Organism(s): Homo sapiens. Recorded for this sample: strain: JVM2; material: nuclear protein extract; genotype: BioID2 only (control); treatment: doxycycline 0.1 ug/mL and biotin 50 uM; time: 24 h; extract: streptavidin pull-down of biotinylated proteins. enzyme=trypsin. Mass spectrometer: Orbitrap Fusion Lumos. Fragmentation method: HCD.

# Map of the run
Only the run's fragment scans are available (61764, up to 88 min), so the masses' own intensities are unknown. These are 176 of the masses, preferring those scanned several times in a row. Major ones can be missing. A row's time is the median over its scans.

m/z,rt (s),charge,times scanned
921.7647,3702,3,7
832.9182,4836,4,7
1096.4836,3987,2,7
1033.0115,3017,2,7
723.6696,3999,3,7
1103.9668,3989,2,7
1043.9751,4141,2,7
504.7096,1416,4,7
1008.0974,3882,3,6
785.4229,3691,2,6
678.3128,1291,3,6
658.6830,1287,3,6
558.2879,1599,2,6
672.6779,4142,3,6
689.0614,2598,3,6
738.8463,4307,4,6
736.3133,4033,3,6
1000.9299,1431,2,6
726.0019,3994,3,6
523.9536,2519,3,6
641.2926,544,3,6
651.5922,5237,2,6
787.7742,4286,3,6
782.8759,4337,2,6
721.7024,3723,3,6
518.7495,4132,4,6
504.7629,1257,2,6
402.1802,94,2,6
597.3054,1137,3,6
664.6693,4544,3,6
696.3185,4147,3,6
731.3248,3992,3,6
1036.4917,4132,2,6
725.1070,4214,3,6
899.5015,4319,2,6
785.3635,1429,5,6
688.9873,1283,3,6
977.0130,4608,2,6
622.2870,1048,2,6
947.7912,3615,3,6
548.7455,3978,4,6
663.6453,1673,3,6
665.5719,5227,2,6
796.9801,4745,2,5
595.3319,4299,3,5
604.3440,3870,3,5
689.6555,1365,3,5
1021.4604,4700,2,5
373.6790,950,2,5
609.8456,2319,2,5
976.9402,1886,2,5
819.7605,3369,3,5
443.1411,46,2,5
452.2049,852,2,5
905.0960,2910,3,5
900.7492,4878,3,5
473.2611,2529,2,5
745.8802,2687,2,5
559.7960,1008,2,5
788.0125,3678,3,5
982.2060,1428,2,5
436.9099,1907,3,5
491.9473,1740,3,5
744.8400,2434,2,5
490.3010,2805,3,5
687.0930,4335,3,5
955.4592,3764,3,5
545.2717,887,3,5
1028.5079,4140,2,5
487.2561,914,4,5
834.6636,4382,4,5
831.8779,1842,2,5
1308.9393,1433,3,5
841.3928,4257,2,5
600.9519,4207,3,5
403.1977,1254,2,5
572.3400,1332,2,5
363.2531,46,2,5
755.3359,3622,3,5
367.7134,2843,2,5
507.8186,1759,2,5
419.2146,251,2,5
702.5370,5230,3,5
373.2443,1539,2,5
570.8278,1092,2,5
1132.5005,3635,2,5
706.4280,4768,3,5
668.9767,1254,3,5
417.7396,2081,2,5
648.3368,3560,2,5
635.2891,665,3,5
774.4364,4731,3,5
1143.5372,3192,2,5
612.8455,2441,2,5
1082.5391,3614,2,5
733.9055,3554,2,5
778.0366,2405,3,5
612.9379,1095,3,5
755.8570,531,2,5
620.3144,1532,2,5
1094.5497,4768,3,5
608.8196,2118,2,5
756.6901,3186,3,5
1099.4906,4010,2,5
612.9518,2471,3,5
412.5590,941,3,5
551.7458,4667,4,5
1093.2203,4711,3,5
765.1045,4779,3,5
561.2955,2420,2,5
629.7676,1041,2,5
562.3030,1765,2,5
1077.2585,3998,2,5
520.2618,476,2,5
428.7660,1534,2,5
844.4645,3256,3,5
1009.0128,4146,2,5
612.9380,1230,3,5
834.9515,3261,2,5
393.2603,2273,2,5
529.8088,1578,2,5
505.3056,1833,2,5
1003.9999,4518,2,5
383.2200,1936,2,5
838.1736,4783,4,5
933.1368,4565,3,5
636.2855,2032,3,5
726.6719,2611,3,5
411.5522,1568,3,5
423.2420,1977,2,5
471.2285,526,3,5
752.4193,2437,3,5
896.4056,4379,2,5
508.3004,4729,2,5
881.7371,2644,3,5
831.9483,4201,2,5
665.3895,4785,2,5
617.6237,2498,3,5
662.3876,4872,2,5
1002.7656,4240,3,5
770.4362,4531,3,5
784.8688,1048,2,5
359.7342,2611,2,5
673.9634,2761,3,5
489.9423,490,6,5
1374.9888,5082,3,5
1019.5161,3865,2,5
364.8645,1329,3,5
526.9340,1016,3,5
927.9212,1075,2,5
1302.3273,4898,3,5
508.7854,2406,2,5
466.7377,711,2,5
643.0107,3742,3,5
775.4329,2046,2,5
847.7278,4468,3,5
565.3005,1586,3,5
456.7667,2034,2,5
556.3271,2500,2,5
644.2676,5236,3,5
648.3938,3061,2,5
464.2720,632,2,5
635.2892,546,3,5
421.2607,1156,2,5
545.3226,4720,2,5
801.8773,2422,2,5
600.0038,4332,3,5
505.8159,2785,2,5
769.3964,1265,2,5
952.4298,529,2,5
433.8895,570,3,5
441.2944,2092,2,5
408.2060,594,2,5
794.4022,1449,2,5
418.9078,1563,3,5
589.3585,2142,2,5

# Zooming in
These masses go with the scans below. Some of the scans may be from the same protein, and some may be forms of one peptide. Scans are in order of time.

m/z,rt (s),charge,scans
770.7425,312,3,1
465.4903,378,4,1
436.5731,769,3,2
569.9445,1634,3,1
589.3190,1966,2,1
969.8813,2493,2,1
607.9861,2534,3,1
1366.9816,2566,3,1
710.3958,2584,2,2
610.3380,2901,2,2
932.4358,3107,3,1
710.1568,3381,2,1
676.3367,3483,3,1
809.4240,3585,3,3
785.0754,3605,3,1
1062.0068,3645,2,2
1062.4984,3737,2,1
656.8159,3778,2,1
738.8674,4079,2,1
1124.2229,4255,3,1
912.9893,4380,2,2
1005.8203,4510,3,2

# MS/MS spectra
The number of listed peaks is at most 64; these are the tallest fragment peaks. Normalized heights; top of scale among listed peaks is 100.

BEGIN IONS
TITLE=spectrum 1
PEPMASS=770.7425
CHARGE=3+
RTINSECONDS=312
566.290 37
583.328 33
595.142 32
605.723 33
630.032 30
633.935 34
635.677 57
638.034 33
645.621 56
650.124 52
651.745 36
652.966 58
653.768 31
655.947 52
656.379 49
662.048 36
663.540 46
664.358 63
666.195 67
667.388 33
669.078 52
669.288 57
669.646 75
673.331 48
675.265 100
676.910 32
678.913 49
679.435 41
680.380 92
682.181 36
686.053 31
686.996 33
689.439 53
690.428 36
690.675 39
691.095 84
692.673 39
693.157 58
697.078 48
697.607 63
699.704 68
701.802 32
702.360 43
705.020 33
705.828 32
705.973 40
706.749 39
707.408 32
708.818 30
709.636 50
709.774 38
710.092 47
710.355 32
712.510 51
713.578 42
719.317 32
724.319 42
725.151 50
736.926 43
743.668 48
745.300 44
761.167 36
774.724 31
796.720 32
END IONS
Proposed sequence: unassigned

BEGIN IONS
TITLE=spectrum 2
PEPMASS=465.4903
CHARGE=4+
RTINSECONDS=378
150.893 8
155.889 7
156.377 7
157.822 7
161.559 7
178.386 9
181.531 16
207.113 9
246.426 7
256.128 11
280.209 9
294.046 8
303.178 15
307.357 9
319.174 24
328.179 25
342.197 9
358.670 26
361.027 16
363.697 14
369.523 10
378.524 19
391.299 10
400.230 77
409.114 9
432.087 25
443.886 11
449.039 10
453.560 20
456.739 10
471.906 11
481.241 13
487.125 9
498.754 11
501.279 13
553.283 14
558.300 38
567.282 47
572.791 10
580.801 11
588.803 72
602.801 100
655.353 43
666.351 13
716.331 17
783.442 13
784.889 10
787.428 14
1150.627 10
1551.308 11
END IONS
Proposed sequence: DRGQAGASRPHAPGTPAGR, 0.90
From: a variant or close relative of ATP-dependent RNA helicase DDX54 (DDX54, Q8TDD1)
Ion assignments: 303.178 = y3, 400.230 = y4, 501.279 = y5, 558.300 = y6, 655.353 = y7, 328.179 = y7^2+, 363.697 = y8^2+, 666.351 = y14^2+, 498.754 = b10^2+, 567.282 = b11^2+, 378.524 = b11^3+, 602.801 = b12^2+, 453.560 = b14^3+, 319.174 = y7-H2O^2+, 256.128 = int PGT, 481.241 = int PGTPAG

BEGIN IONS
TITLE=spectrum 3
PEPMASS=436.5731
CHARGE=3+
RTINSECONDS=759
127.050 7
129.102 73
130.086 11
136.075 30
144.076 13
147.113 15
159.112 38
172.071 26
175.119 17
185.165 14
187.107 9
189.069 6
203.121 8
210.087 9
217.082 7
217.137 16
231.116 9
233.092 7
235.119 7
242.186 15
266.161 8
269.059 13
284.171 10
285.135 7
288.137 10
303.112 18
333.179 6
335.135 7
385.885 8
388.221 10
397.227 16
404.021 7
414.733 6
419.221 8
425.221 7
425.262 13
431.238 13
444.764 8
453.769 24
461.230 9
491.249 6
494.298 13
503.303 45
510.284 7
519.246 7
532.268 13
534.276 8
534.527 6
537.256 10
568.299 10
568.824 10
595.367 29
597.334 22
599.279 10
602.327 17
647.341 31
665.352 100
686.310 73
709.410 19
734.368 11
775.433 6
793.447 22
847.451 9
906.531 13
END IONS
Proposed sequence: NGMVLKPHFHK, 0.99
From: Large ribosomal subunit protein eL13 (RPL13, P26373)
Ion assignments: 147.113 = y1, 284.171 = y2, 431.238 = y3, 568.299 = y4, 665.352 = y5, 333.179 = y5^2+, 793.447 = y6, 397.227 = y6^2+, 906.531 = y7, 453.769 = y7^2+, 503.303 = y8^2+, 568.824 = y9^2+, 597.334 = y10^2+, 172.071 = b2, 303.112 = b3, 129.102 = y1-H2O, 130.086 = y1-NH3, 266.161 = y2-H2O, 144.076 = a2, 288.137 = int GMV, 510.284 = int KPHF, 519.246 = int PHFH
Likely interfering peptide: YNGLIHR, charge 2, m/z 436.74; its peaks: 175.119 = y1, 335.135 = b3, 425.262 = y3, 595.367 = y5, 709.410 = y6

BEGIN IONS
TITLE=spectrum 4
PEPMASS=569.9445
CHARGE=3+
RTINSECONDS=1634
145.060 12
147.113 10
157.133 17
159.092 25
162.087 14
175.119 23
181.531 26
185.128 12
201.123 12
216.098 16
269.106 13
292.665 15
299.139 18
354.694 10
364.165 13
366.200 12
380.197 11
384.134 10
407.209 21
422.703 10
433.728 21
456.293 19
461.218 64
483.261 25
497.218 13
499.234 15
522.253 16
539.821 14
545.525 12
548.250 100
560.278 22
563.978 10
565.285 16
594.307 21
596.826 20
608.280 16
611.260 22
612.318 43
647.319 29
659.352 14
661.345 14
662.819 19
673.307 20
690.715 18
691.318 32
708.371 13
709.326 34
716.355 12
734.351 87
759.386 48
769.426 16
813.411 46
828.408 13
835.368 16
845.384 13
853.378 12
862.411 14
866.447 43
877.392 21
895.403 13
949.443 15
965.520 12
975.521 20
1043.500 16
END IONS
Proposed sequence: LHM(+15.99)TIFSQSVSPC(+57.02)GK, 0.99
From: THO complex subunit 6 (THOC6, Q86W42)
Ion assignments: 147.113 = y1, 364.165 = y3, 461.218 = y4, 548.250 = y5, 647.319 = y6, 734.351 = y7, 862.411 = y8, 949.443 = y9, 499.234 = b4, 612.318 = b5, 759.386 = b6, 380.197 = b6^2+, 845.384 = y8-NH3, 422.703 = y8-H2O^2+, 594.307 = b5-H2O, 828.408 = b7-H2O, 1043.500 = b9-H2O, 522.253 = b9-H2O^2+
Likely interfering peptide: MHDLNTDQENLVGTHDAPIR, charge 4, m/z 569.77; its peaks: 175.119 = y1, 269.106 = b2, 384.134 = b3, 456.293 = y4, 497.218 = b4, 611.260 = b5, 866.447 = y8, 965.520 = y9

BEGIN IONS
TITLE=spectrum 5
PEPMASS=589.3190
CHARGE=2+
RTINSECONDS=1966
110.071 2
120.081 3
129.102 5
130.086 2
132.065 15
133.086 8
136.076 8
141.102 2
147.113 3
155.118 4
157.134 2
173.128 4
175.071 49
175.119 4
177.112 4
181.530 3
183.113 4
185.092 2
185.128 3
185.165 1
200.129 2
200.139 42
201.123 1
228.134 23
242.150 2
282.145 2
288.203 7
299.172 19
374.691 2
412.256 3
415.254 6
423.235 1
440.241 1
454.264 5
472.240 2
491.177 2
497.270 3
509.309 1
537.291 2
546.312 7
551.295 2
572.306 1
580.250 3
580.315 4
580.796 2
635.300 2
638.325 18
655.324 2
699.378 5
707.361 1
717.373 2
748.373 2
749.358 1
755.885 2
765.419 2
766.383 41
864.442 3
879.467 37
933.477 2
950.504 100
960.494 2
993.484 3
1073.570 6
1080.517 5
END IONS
Proposed sequence: NIAIQSQFTR, 0.99
From: Nucleoprotein TPR (TPR, P12270)
Ion assignments: 175.119 = y1, 423.235 = y3, 551.295 = y4, 638.325 = y5, 766.383 = y6, 879.467 = y7, 440.241 = y7^2+, 950.504 = y8, 228.134 = b2, 299.172 = b3, 412.256 = b4, 748.373 = y6-H2O, 749.358 = y6-NH3, 374.691 = y6-H2O^2+, 933.477 = y8-NH3, 282.145 = b3-NH3, 200.139 = a2, 580.315 = p-H2O^2+, 157.134 = int IA-CO, 185.128 = int IA, 242.150 = int IQ, 120.081 = immonium F

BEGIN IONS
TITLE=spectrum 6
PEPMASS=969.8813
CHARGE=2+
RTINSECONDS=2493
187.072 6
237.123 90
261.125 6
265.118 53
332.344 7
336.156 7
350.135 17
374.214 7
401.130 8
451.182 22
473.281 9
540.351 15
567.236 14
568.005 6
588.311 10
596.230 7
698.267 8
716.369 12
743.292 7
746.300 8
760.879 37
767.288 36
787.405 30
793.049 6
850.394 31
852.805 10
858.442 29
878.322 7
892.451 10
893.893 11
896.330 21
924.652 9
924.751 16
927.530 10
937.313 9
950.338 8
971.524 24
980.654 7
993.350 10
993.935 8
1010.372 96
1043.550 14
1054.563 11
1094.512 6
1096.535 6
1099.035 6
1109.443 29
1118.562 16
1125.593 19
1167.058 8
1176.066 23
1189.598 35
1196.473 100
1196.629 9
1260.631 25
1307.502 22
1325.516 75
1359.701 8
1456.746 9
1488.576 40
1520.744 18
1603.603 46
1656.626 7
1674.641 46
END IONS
Proposed sequence: ESPLM(+15.99)SM(+15.99)DSWFSC(+57.02)DSK, 0.60
From: StAR-related lipid transfer protein 9 (STARD9, Q9P2P6), if the peptide is right
Ion assignments: 596.230 = y5, 743.292 = y6, 1010.372 = b9, 1196.473 = b10, 1325.516 = b11-H2O

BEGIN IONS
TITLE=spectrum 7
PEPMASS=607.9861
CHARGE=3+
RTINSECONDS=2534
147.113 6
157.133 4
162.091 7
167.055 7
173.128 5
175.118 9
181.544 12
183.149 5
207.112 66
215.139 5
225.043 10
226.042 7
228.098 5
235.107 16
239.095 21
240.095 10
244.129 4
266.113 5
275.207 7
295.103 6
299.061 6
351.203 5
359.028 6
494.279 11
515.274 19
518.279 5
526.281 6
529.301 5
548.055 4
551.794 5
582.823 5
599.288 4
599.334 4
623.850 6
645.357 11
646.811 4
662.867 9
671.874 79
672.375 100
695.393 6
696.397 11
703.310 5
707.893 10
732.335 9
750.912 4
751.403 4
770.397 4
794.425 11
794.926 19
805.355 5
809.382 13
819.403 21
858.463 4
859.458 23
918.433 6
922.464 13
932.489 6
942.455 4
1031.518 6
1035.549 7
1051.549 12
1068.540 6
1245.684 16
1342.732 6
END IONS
Proposed sequence: SFSSAPPLILTC(+57.02)SADKK, 0.99
From: Protein AF-9 (MLLT3, P42568)
Ion assignments: 147.113 = y1, 275.207 = y2, 809.382 = y7, 922.464 = y8, 1035.549 = y9, 518.279 = y9^2+, 1245.684 = y11, 1342.732 = y12, 671.874 = y12^2+, 750.912 = y14^2+, 794.425 = y15^2+, 235.107 = b2, 662.867 = y12-H2O^2+, 207.112 = a2, 672.375 = y12^2+ M+1, 794.926 = y15^2+ M+1

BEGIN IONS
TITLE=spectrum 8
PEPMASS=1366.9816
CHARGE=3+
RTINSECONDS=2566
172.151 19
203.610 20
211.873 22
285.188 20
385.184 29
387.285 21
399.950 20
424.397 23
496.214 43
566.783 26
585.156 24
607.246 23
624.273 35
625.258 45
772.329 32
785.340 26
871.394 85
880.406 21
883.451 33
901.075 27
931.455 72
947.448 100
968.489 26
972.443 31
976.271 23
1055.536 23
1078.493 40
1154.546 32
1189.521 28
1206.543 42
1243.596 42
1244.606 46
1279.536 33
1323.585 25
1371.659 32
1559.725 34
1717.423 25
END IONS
Proposed sequence: TQHEEFVTSLAQQQQQQQQQQQQLQMPQM(+15.99)EAEVK, 0.75; TQHEEFVTSLAQQQQQQQQQQQQLQM(+15.99)PQMEAEVK, 0.15
From: Calcium homeostasis endoplasmic reticulum protein (CHERP, Q8IWX8)
Ion assignments, taking the likeliest candidate: 947.448 = y8, 1078.493 = y9, 1206.543 = y10, 496.214 = b4, 625.258 = b5, 772.329 = b6, 871.394 = b7, 972.443 = b8, 1243.596 = b11, 1371.659 = b12, 883.451 = y8-CH4SO, 1189.521 = y10-NH3, 607.246 = b5-H2O, 1154.546 = b10-H2O, 385.184 = int QQQ, 1244.606 = b11 M+1

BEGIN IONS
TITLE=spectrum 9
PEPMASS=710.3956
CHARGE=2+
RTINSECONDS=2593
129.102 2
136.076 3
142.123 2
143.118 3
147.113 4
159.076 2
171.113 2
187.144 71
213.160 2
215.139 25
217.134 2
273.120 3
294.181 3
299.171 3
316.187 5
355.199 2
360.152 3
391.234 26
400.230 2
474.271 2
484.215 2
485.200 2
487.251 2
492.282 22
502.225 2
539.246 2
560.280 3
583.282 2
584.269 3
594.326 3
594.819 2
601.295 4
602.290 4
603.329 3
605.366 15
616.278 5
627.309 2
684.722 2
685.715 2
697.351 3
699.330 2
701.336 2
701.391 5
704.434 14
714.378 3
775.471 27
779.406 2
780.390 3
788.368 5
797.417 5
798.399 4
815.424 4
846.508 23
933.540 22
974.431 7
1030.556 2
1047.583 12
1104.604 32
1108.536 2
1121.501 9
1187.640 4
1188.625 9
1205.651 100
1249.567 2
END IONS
Proposed sequence: TITGNSAAVITPFK, 0.99
From: Nucleolar and spindle-associated protein 1 (NUSAP1, Q9BXS6)
Ion assignments: 147.113 = y1, 294.181 = y2, 391.234 = y3, 492.282 = y4, 605.366 = y5, 704.434 = y6, 775.471 = y7, 846.508 = y8, 933.540 = y9, 1047.583 = y10, 1104.604 = y11, 1205.651 = y12, 603.329 = y12^2+, 215.139 = b2, 316.187 = b3, 487.251 = b5, 815.424 = b9, 129.102 = y1-H2O, 474.271 = y4-H2O, 1030.556 = y10-NH3, 1187.640 = y12-H2O, 1188.625 = y12-NH3, 594.326 = y12-H2O^2+, 594.819 = y12-NH3^2+, 355.199 = b4-H2O, 627.309 = b7-H2O, 699.330 = b8-NH3, 797.417 = b9-H2O, 798.399 = b9-NH3, 187.144 = a2, 701.391 = p-H2O^2+, 143.118 = int AV-CO, 159.076 = int TG, 171.113 = int AV, 213.160 = int VI, 273.120 = int TGN, 360.152 = int TGNS

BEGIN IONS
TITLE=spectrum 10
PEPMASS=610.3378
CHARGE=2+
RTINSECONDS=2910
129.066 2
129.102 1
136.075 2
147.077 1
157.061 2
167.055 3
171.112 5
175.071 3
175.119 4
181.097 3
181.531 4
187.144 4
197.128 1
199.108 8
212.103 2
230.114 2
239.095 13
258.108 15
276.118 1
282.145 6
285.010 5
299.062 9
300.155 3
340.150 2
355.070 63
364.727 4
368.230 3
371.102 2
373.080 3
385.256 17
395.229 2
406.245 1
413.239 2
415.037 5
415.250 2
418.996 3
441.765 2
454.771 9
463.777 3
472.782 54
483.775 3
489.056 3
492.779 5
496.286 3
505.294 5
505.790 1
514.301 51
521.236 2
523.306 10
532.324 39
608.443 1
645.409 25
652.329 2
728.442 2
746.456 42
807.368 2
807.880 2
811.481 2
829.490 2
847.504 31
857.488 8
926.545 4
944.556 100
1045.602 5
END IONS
Proposed sequence: SSTPTTIFPIR, 0.99
From: THO complex subunit 6 (THOC6, Q86W42)
Ion assignments: 175.119 = y1, 385.256 = y3, 532.324 = y4, 645.409 = y5, 746.456 = y6, 847.504 = y7, 944.556 = y8, 472.782 = y8^2+, 1045.602 = y9, 523.306 = y9^2+, 175.071 = b2, 276.118 = b3, 368.230 = y3-NH3, 728.442 = y6-H2O, 364.727 = y6-H2O^2+, 829.490 = y7-H2O, 415.250 = y7-H2O^2+, 926.545 = y8-H2O, 463.777 = y8-H2O^2+, 514.301 = y9-H2O^2+, 157.061 = b2-H2O, 258.108 = b3-H2O, 147.077 = a2, 171.112 = int TP-CO, 181.097 = int TP-H2O, 199.108 = int TP, 282.145 = int TPT-H2O, 300.155 = int TPT, 413.239 = int PTTI

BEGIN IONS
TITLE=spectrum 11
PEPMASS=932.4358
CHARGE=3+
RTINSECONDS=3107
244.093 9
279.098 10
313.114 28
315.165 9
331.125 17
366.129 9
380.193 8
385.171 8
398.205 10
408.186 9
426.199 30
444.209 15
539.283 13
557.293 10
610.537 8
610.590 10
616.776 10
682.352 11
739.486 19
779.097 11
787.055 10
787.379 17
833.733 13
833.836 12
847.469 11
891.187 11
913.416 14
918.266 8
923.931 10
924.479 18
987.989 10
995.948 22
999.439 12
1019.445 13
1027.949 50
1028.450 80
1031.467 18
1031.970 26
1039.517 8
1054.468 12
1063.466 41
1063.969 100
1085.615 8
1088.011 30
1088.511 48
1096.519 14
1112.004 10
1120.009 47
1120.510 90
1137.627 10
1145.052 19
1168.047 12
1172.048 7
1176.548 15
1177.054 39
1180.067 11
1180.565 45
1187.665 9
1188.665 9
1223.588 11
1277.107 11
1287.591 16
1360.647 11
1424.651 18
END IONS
Proposed sequence: ENSLILAGGDC(+57.02)QLHTM(+15.99)DLETGTFTR, 0.99
From: THO complex subunit 6 (THOC6, Q86W42)
Ion assignments: 682.352 = y6, 924.479 = y8, 1287.591 = y11, 1424.651 = y12, 913.416 = y15^2+, 999.439 = y17^2+, 1027.949 = y18^2+, 1063.466 = y19^2+, 1120.009 = y20^2+, 1176.548 = y21^2+, 244.093 = b2, 331.125 = b3, 444.209 = b4, 557.293 = b5, 1223.588 = y11-CH4SO, 1360.647 = y12-CH4SO, 995.948 = y18-CH4SO^2+, 1019.445 = y18-NH3^2+, 1031.467 = y19-CH4SO^2+, 1054.468 = y19-H2O^2+, 1088.011 = y20-CH4SO^2+, 1168.047 = y21-NH3^2+, 313.114 = b3-H2O, 426.199 = b4-H2O, 539.283 = b5-H2O, 315.165 = int NSL, 1028.450 = y18^2+ M+1, 1031.970 = y19-CH4SO^2+ M+1, 1063.969 = y19^2+ M+1, 1088.511 = y20-CH4SO^2+ M+1, 1120.510 = y20^2+ M+1, 1177.054 = y21^2+ M+1

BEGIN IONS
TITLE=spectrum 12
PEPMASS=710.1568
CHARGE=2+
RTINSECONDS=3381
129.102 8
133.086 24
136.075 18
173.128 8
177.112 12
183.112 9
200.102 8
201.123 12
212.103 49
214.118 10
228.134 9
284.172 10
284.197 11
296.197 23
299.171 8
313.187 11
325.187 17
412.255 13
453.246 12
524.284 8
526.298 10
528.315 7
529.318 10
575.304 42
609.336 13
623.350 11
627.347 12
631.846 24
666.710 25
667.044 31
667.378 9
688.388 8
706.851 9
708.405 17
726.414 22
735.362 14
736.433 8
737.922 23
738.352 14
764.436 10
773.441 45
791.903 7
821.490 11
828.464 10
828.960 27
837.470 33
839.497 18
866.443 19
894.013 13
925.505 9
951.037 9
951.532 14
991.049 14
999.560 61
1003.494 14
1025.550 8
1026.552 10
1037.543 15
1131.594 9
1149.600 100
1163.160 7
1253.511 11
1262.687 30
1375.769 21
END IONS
Proposed sequence: none found

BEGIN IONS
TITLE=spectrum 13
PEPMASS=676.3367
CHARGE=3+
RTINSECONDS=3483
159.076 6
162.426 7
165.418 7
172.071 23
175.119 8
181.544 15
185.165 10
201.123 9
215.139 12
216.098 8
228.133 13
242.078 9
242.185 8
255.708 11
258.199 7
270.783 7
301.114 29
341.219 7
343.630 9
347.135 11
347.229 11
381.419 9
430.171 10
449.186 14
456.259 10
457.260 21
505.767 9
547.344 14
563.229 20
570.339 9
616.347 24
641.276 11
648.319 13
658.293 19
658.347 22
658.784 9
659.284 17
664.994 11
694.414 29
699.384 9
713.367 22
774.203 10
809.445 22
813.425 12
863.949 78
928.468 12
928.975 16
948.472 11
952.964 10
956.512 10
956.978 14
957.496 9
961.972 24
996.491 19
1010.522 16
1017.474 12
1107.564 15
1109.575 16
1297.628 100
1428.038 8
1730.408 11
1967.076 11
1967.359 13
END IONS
Proposed sequence: NGETSLKPEDFDFTVLSK, 0.99
From: Methyl-CpG-binding domain protein 4 (MBD4, O95243)
Ion assignments: 347.229 = y3, 547.344 = y5, 694.414 = y6, 809.445 = y7, 956.512 = y8, 1297.628 = y11, 713.367 = y12^2+, 813.425 = y14^2+, 863.949 = y15^2+, 928.468 = y16^2+, 956.978 = y17^2+, 172.071 = b2, 301.114 = b3, 215.139 = y4-NH3^2+, 948.472 = y17-NH3^2+, 658.293 = b12-H2O^2+, 658.784 = b12-NH3^2+, 201.123 = int SL, 242.185 = int LK, 928.975 = y16^2+ M+1

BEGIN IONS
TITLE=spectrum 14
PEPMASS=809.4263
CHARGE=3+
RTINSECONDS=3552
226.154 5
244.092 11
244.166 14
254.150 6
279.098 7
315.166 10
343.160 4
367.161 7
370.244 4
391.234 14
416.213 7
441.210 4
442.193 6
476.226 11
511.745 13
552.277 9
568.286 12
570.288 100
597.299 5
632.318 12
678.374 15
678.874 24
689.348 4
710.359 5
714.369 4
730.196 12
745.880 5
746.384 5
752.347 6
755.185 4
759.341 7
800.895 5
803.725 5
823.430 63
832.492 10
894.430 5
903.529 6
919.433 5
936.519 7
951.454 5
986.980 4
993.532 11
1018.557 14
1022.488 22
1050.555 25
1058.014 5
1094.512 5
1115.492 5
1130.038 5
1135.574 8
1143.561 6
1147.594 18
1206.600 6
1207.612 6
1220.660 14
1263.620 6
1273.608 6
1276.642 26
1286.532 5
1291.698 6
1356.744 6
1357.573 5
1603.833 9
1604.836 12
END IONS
Proposed sequence: MHAVGGAAGAAGALAGLGGLPGVPGPDGK, 0.90
From: Hypermethylated in cancer 1 protein (HIC1, Q14526)
Ion assignments: 416.213 = y4, 570.288 = y6, 823.430 = y9, 936.519 = y10, 993.532 = y11, 1050.555 = y12, 1220.660 = y14, 1291.698 = y15, 752.347 = b9, 894.430 = b11, 951.454 = b12, 476.226 = b12^2+, 1022.488 = b13, 511.745 = b13^2+, 1135.574 = b14, 568.286 = b14^2+, 1206.600 = b15, 1263.620 = b16, 632.318 = b16^2+, 745.880 = b19^2+, 1603.833 = b20, 552.277 = y6-H2O, 254.150 = int PGV, 367.161 = int PGPD, 746.384 = b19^2+ M+1, 1207.612 = b15 M+1, 1604.836 = b20 M+1
Likely interfering peptide: AGDVEEDASQLIFPK, charge 2, m/z 809.90; its peaks: 244.092 = b3, 244.166 = y2, 343.160 = b4, 391.234 = y3, 832.492 = y7, 903.529 = y8, 1018.557 = y9, 1147.594 = y10, 1276.642 = y11

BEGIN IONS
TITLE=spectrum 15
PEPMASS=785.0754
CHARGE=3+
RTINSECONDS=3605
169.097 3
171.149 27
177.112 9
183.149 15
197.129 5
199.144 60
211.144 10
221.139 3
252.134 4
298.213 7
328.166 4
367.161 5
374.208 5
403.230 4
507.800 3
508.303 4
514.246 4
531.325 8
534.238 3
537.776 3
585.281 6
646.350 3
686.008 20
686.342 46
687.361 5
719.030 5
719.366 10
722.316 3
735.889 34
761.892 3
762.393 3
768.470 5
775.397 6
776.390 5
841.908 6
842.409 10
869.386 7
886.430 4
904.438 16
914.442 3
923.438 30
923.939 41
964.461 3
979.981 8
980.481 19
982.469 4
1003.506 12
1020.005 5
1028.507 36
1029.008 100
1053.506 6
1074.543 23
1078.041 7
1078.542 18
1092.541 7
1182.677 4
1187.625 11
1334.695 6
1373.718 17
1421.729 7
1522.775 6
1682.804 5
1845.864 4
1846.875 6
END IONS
Proposed sequence: VVVPIYC(+57.02)TSFLAVEEDKQQK, 0.99
From: Calcium homeostasis endoplasmic reticulum protein (CHERP, Q8IWX8)
Ion assignments: 403.230 = y3, 531.325 = y4, 646.350 = y5, 775.397 = y6, 904.438 = y7, 1003.506 = y8, 1074.543 = y9, 537.776 = y9^2+, 1187.625 = y10, 1334.695 = y11, 1421.729 = y12, 1522.775 = y13, 761.892 = y13^2+, 1682.804 = y14, 841.908 = y14^2+, 1845.864 = y15, 923.438 = y15^2+, 979.981 = y16^2+, 1028.507 = y17^2+, 686.008 = y17^3+, 1078.041 = y18^2+, 719.030 = y18^3+, 199.144 = b2, 298.213 = b3, 886.430 = y7-H2O, 914.442 = y15-H2O^2+, 171.149 = a2, 183.149 = int PI-CO, 197.129 = int VP, 211.144 = int PI, 374.208 = int PIY, 534.238 = int PIYC(+57.02), 722.316 = int PIYC(+57.02)TS, 686.342 = y17^3+ M+1, 719.366 = y18^3+ M+1, 762.393 = y13^2+ M+1, 842.409 = y14^2+ M+1, 923.939 = y15^2+ M+1, 1078.542 = y18^2+ M+1, 1846.875 = y15 M+1

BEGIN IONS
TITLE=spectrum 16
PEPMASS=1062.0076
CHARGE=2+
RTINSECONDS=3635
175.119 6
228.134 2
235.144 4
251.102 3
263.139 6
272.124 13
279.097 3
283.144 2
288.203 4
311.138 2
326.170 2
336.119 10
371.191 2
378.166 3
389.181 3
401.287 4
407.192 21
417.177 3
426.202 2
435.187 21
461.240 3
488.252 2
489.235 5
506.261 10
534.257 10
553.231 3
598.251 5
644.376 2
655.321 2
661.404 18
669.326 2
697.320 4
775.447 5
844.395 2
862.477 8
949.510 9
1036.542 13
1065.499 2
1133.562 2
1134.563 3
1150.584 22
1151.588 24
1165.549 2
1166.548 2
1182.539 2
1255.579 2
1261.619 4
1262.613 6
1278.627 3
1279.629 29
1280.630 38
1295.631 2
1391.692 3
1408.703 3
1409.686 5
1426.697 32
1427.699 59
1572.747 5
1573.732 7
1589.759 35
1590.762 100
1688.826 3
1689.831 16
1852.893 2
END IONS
Proposed sequence: VGDYVYFENSSSNPYLIR, 0.99
From: Metastasis-associated protein MTA1 (MTA1, Q13330) (or a close relative)
Ion assignments: 175.119 = y1, 288.203 = y2, 401.287 = y3, 661.404 = y5, 775.447 = y6, 862.477 = y7, 949.510 = y8, 1036.542 = y9, 1150.584 = y10, 1279.629 = y11, 1426.697 = y12, 1589.759 = y13, 1688.826 = y14, 272.124 = b3, 435.187 = b4, 534.257 = b5, 697.320 = b6, 844.395 = b7, 644.376 = y5-NH3, 1133.562 = y10-NH3, 1261.619 = y11-H2O, 1262.613 = y11-NH3, 417.177 = b4-H2O, 407.192 = a4, 506.261 = a5, 669.326 = a6, 235.144 = int YV-CO, 251.102 = int DY-CO, 263.139 = int YV, 279.097 = int DY, 283.144 = int YF-CO, 311.138 = int YF, 336.119 = int GDY, 378.166 = int DYV, 426.202 = int YVY, 488.252 = int NPYL, 1134.563 = y10-NH3 M+1, 1151.588 = y10 M+1, 1280.630 = y11 M+1

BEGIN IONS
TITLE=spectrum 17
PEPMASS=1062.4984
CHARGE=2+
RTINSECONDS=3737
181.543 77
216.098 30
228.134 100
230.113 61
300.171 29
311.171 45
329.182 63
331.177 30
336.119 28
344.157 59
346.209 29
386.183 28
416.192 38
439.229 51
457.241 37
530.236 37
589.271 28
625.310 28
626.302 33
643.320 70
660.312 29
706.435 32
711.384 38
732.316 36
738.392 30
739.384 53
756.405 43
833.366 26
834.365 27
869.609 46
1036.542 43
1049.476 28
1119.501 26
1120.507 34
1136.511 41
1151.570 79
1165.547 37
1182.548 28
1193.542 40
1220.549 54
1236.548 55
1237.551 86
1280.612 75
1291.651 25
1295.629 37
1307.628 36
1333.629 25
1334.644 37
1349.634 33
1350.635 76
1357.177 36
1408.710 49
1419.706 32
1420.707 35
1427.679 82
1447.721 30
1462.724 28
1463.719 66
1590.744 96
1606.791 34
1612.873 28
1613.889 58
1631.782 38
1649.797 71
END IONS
Compared with scan 16, the neutral mass is about 0.98 Da heavier. The peaks in common include scan 16's y9. Moved by the same mass: that scan's y10 to 1151.570, y11 to 1280.612, y12 to 1427.679, y13 to 1590.744.
Proposed sequence: VGDYVYFEN(+0.98)SSSNPYLIR, 0.90
From: Metastasis-associated protein MTA1 (MTA1, Q13330) (or a close relative)
Ion assignments: 1036.542 = y9, 1151.570 = y10, 1280.612 = y11, 1427.679 = y12, 1590.744 = y13

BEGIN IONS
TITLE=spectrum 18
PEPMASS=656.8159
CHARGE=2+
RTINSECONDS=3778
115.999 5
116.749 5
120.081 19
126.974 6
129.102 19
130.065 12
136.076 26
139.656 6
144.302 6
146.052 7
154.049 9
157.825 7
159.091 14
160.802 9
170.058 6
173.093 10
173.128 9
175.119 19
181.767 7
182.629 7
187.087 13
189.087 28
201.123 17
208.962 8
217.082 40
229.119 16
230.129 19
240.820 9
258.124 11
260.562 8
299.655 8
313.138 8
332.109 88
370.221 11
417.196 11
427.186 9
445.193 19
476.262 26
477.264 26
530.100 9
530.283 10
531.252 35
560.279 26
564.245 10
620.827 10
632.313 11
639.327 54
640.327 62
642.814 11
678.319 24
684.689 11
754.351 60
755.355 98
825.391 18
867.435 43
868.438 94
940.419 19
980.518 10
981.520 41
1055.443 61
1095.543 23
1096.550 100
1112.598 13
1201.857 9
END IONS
Proposed sequence: not identified
Seems to contain ions of: SEDLLDYGPFR, charge 2, m/z 656.31; its peaks: 175.119 = y1, 217.082 = b2, 332.109 = b3, 445.193 = b4, 476.262 = y4, 639.327 = y5, 754.351 = y6, 867.435 = y7, 980.518 = y8, 1095.543 = y9

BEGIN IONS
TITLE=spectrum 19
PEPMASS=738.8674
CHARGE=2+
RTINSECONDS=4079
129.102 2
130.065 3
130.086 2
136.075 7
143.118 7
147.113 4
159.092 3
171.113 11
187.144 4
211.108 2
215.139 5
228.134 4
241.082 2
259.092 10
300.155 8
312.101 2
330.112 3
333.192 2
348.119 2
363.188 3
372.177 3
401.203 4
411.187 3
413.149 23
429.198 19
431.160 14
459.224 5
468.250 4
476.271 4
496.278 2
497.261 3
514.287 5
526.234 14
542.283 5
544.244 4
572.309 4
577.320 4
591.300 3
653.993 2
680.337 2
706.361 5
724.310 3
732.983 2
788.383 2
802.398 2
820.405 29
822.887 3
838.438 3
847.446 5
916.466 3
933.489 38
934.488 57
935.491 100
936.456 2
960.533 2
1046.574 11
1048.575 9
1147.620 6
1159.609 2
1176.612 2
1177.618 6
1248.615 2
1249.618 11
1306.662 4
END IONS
Proposed sequence: C(+39.99)SVTLLNETESLK, 0.70
From: Metastasis-associated protein MTA1 (MTA1, Q13330), if the peptide is right
Ion assignments: 147.113 = y1, 476.271 = y4, 577.320 = y5, 706.361 = y6, 820.405 = y7, 933.489 = y8, 1046.574 = y9, 1147.620 = y10, 330.112 = b3, 431.160 = b4, 544.244 = b5, 129.102 = y1-H2O, 130.086 = y1-NH3, 802.398 = y7-H2O, 916.466 = y8-NH3, 312.101 = b3-H2O, 413.149 = b4-H2O, 526.234 = b5-H2O

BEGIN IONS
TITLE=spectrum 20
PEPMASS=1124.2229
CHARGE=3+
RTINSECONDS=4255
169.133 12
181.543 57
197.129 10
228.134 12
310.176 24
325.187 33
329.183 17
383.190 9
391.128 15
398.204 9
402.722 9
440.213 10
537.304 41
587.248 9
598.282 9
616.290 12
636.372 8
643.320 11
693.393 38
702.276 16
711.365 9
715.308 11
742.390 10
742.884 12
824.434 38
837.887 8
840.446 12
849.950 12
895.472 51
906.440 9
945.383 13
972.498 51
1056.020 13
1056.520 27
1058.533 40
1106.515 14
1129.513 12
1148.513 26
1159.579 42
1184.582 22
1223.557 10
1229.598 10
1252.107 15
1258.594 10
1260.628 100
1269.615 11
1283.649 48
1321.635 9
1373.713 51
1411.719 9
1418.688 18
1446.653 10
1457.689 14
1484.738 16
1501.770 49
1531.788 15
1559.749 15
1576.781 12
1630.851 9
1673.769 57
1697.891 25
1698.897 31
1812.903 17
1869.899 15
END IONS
Proposed sequence: GAVTSEALKDPDVC(+71.04)TDPVQLTTYAMGVNIYK, 0.90
From: Large ribosomal subunit protein mL54 (MRPL54, Q6P161)
Ion assignments: 310.176 = y2, 537.304 = y4, 636.372 = y5, 693.393 = y6, 824.434 = y7, 895.472 = y8, 1058.533 = y9, 1159.579 = y10, 1260.628 = y11, 1373.713 = y12, 1501.770 = y13, 1697.891 = y15, 1812.903 = y16, 1321.635 = y23^2+, 228.134 = b3, 329.183 = b4, 616.290 = b7, 972.498 = b10, 1184.582 = b12, 1283.649 = b13, 1457.689 = b14, 1673.769 = b16, 1869.899 = b18, 1056.020 = b20^2+, 1484.738 = y13-NH3, 742.390 = y13-H2O^2+, 398.204 = b5-H2O, 598.282 = b7-H2O, 711.365 = b8-H2O, 840.446 = b9-NH3, 1229.598 = b23-H2O^2+, 169.133 = int PV-CO, 197.129 = int PV, 325.187 = int PVQ, 391.128 = int C(+71.04)TD, 440.213 = int DPVQ, 587.248 = int PDVC(+71.04)T, 702.276 = int PDVC(+71.04)TD, 1056.520 = b20^2+ M+1, 1698.897 = y15 M+1

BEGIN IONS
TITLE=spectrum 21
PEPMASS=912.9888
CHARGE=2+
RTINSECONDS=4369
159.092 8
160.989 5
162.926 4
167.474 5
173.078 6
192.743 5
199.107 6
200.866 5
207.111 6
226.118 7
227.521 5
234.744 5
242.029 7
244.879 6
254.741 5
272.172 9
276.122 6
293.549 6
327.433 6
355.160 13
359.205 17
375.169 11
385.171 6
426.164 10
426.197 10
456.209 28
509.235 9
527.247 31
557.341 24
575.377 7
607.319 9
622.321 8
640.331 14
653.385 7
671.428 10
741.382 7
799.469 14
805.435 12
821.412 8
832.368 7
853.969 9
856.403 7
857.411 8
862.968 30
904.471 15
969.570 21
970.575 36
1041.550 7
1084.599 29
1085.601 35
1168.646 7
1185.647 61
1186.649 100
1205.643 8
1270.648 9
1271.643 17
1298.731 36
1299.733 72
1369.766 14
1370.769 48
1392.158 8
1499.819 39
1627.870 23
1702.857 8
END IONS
Proposed sequence: TPQEAITDGLEIVVSPR, 0.99
From: E3 ubiquitin-protein ligase RING2 (RNF2, Q99496)
Ion assignments: 272.172 = y2, 359.205 = y3, 557.341 = y5, 799.469 = y7, 969.570 = y9, 1084.599 = y10, 1185.647 = y11, 1298.731 = y12, 1369.766 = y13, 199.107 = b2, 456.209 = b4, 527.247 = b5, 640.331 = b6, 741.382 = b7, 856.403 = b8, 509.235 = b5-H2O, 622.321 = b6-H2O, 904.471 = p-NH3^2+, 355.160 = int PQE, 426.197 = int PQEA, 857.411 = b8 M+1, 1085.601 = y10 M+1

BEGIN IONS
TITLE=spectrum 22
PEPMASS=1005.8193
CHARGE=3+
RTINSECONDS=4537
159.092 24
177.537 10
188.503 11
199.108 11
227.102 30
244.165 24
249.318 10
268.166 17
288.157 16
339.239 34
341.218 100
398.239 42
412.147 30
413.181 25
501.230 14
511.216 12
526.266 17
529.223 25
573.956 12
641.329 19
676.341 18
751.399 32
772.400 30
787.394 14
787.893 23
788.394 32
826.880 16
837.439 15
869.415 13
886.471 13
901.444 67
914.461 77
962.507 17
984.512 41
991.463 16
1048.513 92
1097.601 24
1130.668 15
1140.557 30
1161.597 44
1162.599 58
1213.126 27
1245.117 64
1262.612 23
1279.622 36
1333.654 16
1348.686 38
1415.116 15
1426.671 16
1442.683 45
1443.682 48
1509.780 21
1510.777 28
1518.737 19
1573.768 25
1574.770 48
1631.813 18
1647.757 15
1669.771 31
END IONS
Proposed sequence: EGQDVPLKPDAEYPEWLFEM(+15.99)NLGPPK, 0.90
From: Large ribosomal subunit protein mL54 (MRPL54, Q6P161)
Ion assignments: 244.165 = y2, 341.218 = y3, 398.239 = y4, 772.400 = y7, 901.444 = y8, 1048.513 = y9, 1161.597 = y10, 1573.768 = y13, 787.394 = y13^2+, 529.223 = b5, 1279.622 = b12, 1442.683 = b13, 984.512 = y9-CH4SO, 1097.601 = y10-CH4SO, 1509.780 = y13-CH4SO, 412.147 = b4-H2O, 511.216 = b5-H2O, 1426.671 = b25-NH3^2+, 501.230 = a5, 199.108 = int PE-CO, 227.102 = int PE, 268.166 = int LGP, 339.239 = int PLK, 413.181 = int PEW, 526.266 = int PEWL, 159.092 = immonium W, 787.893 = y13^2+ M+1, 788.394 = y13^2+ M+2, 1162.599 = y10 M+1, 1443.682 = b13 M+1, 1510.777 = y13-CH4SO M+1

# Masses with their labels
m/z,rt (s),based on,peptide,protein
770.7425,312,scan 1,unlabelled,-
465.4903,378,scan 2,DRGQAGASRPHAPGTPAGR,a variant or close relative of DDX54
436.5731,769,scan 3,NGMVLKPHFHK,RPL13
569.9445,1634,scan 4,LHM(+15.99)TIFSQSVSPC(+57.02)GK,THOC6
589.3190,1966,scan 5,NIAIQSQFTR,TPR
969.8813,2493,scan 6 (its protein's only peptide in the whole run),ESPLM(+15.99)SM(+15.99)DSWFSC(+57.02)DSK (uncertain),"STARD9, if the peptide is right (rests on one peptide)"
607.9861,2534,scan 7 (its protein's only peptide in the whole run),SFSSAPPLILTC(+57.02)SADKK,MLLT3 (rests on one peptide)
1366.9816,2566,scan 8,TQHEEFVTSLAQQQQQQQQQQQQLQMPQM(+15.99)EAEVK (site uncertain),CHERP
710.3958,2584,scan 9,TITGNSAAVITPFK,NUSAP1
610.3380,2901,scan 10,SSTPTTIFPIR,THOC6
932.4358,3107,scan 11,ENSLILAGGDC(+57.02)QLHTM(+15.99)DLETGTFTR,THOC6
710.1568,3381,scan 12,unlabelled,-
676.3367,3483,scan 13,NGETSLKPEDFDFTVLSK,MBD4
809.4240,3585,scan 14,MHAVGGAAGAAGALAGLGGLPGVPGPDGK,HIC1
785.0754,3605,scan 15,VVVPIYC(+57.02)TSFLAVEEDKQQK,CHERP
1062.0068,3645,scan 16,VGDYVYFENSSSNPYLIR,MTA1 (or a close relative)
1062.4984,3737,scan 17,VGDYVYFEN(+0.98)SSSNPYLIR,MTA1 (or a close relative)
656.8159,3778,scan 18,unlabelled,-
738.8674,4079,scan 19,C(+39.99)SVTLLNETESLK (uncertain),"MTA1, if the peptide is right"
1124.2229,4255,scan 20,GAVTSEALKDPDVC(+71.04)TDPVQLTTYAMGVNIYK,MRPL54
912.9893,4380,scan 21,TPQEAITDGLEIVVSPR,RNF2
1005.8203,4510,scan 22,EGQDVPLKPDAEYPEWLFEM(+15.99)NLGPPK,MRPL54

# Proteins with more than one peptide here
- Scans 4, 10 and 11: 3 peptides of THO complex subunit 6 (THOC6, Q86W42). These scans cover residues 23-37, 138-162 and 248-258 of its 341 residues.
- Scans 8 and 15: 2 peptides of Calcium homeostasis endoplasmic reticulum protein (CHERP, Q8IWX8). These scans cover residues 240-259 and 319-352 of its 916 residues.
- Scans 20 and 22: 2 peptides of Large ribosomal subunit protein mL54 (MRPL54, Q6P161). These scans cover residues 49-105 of its 138 residues.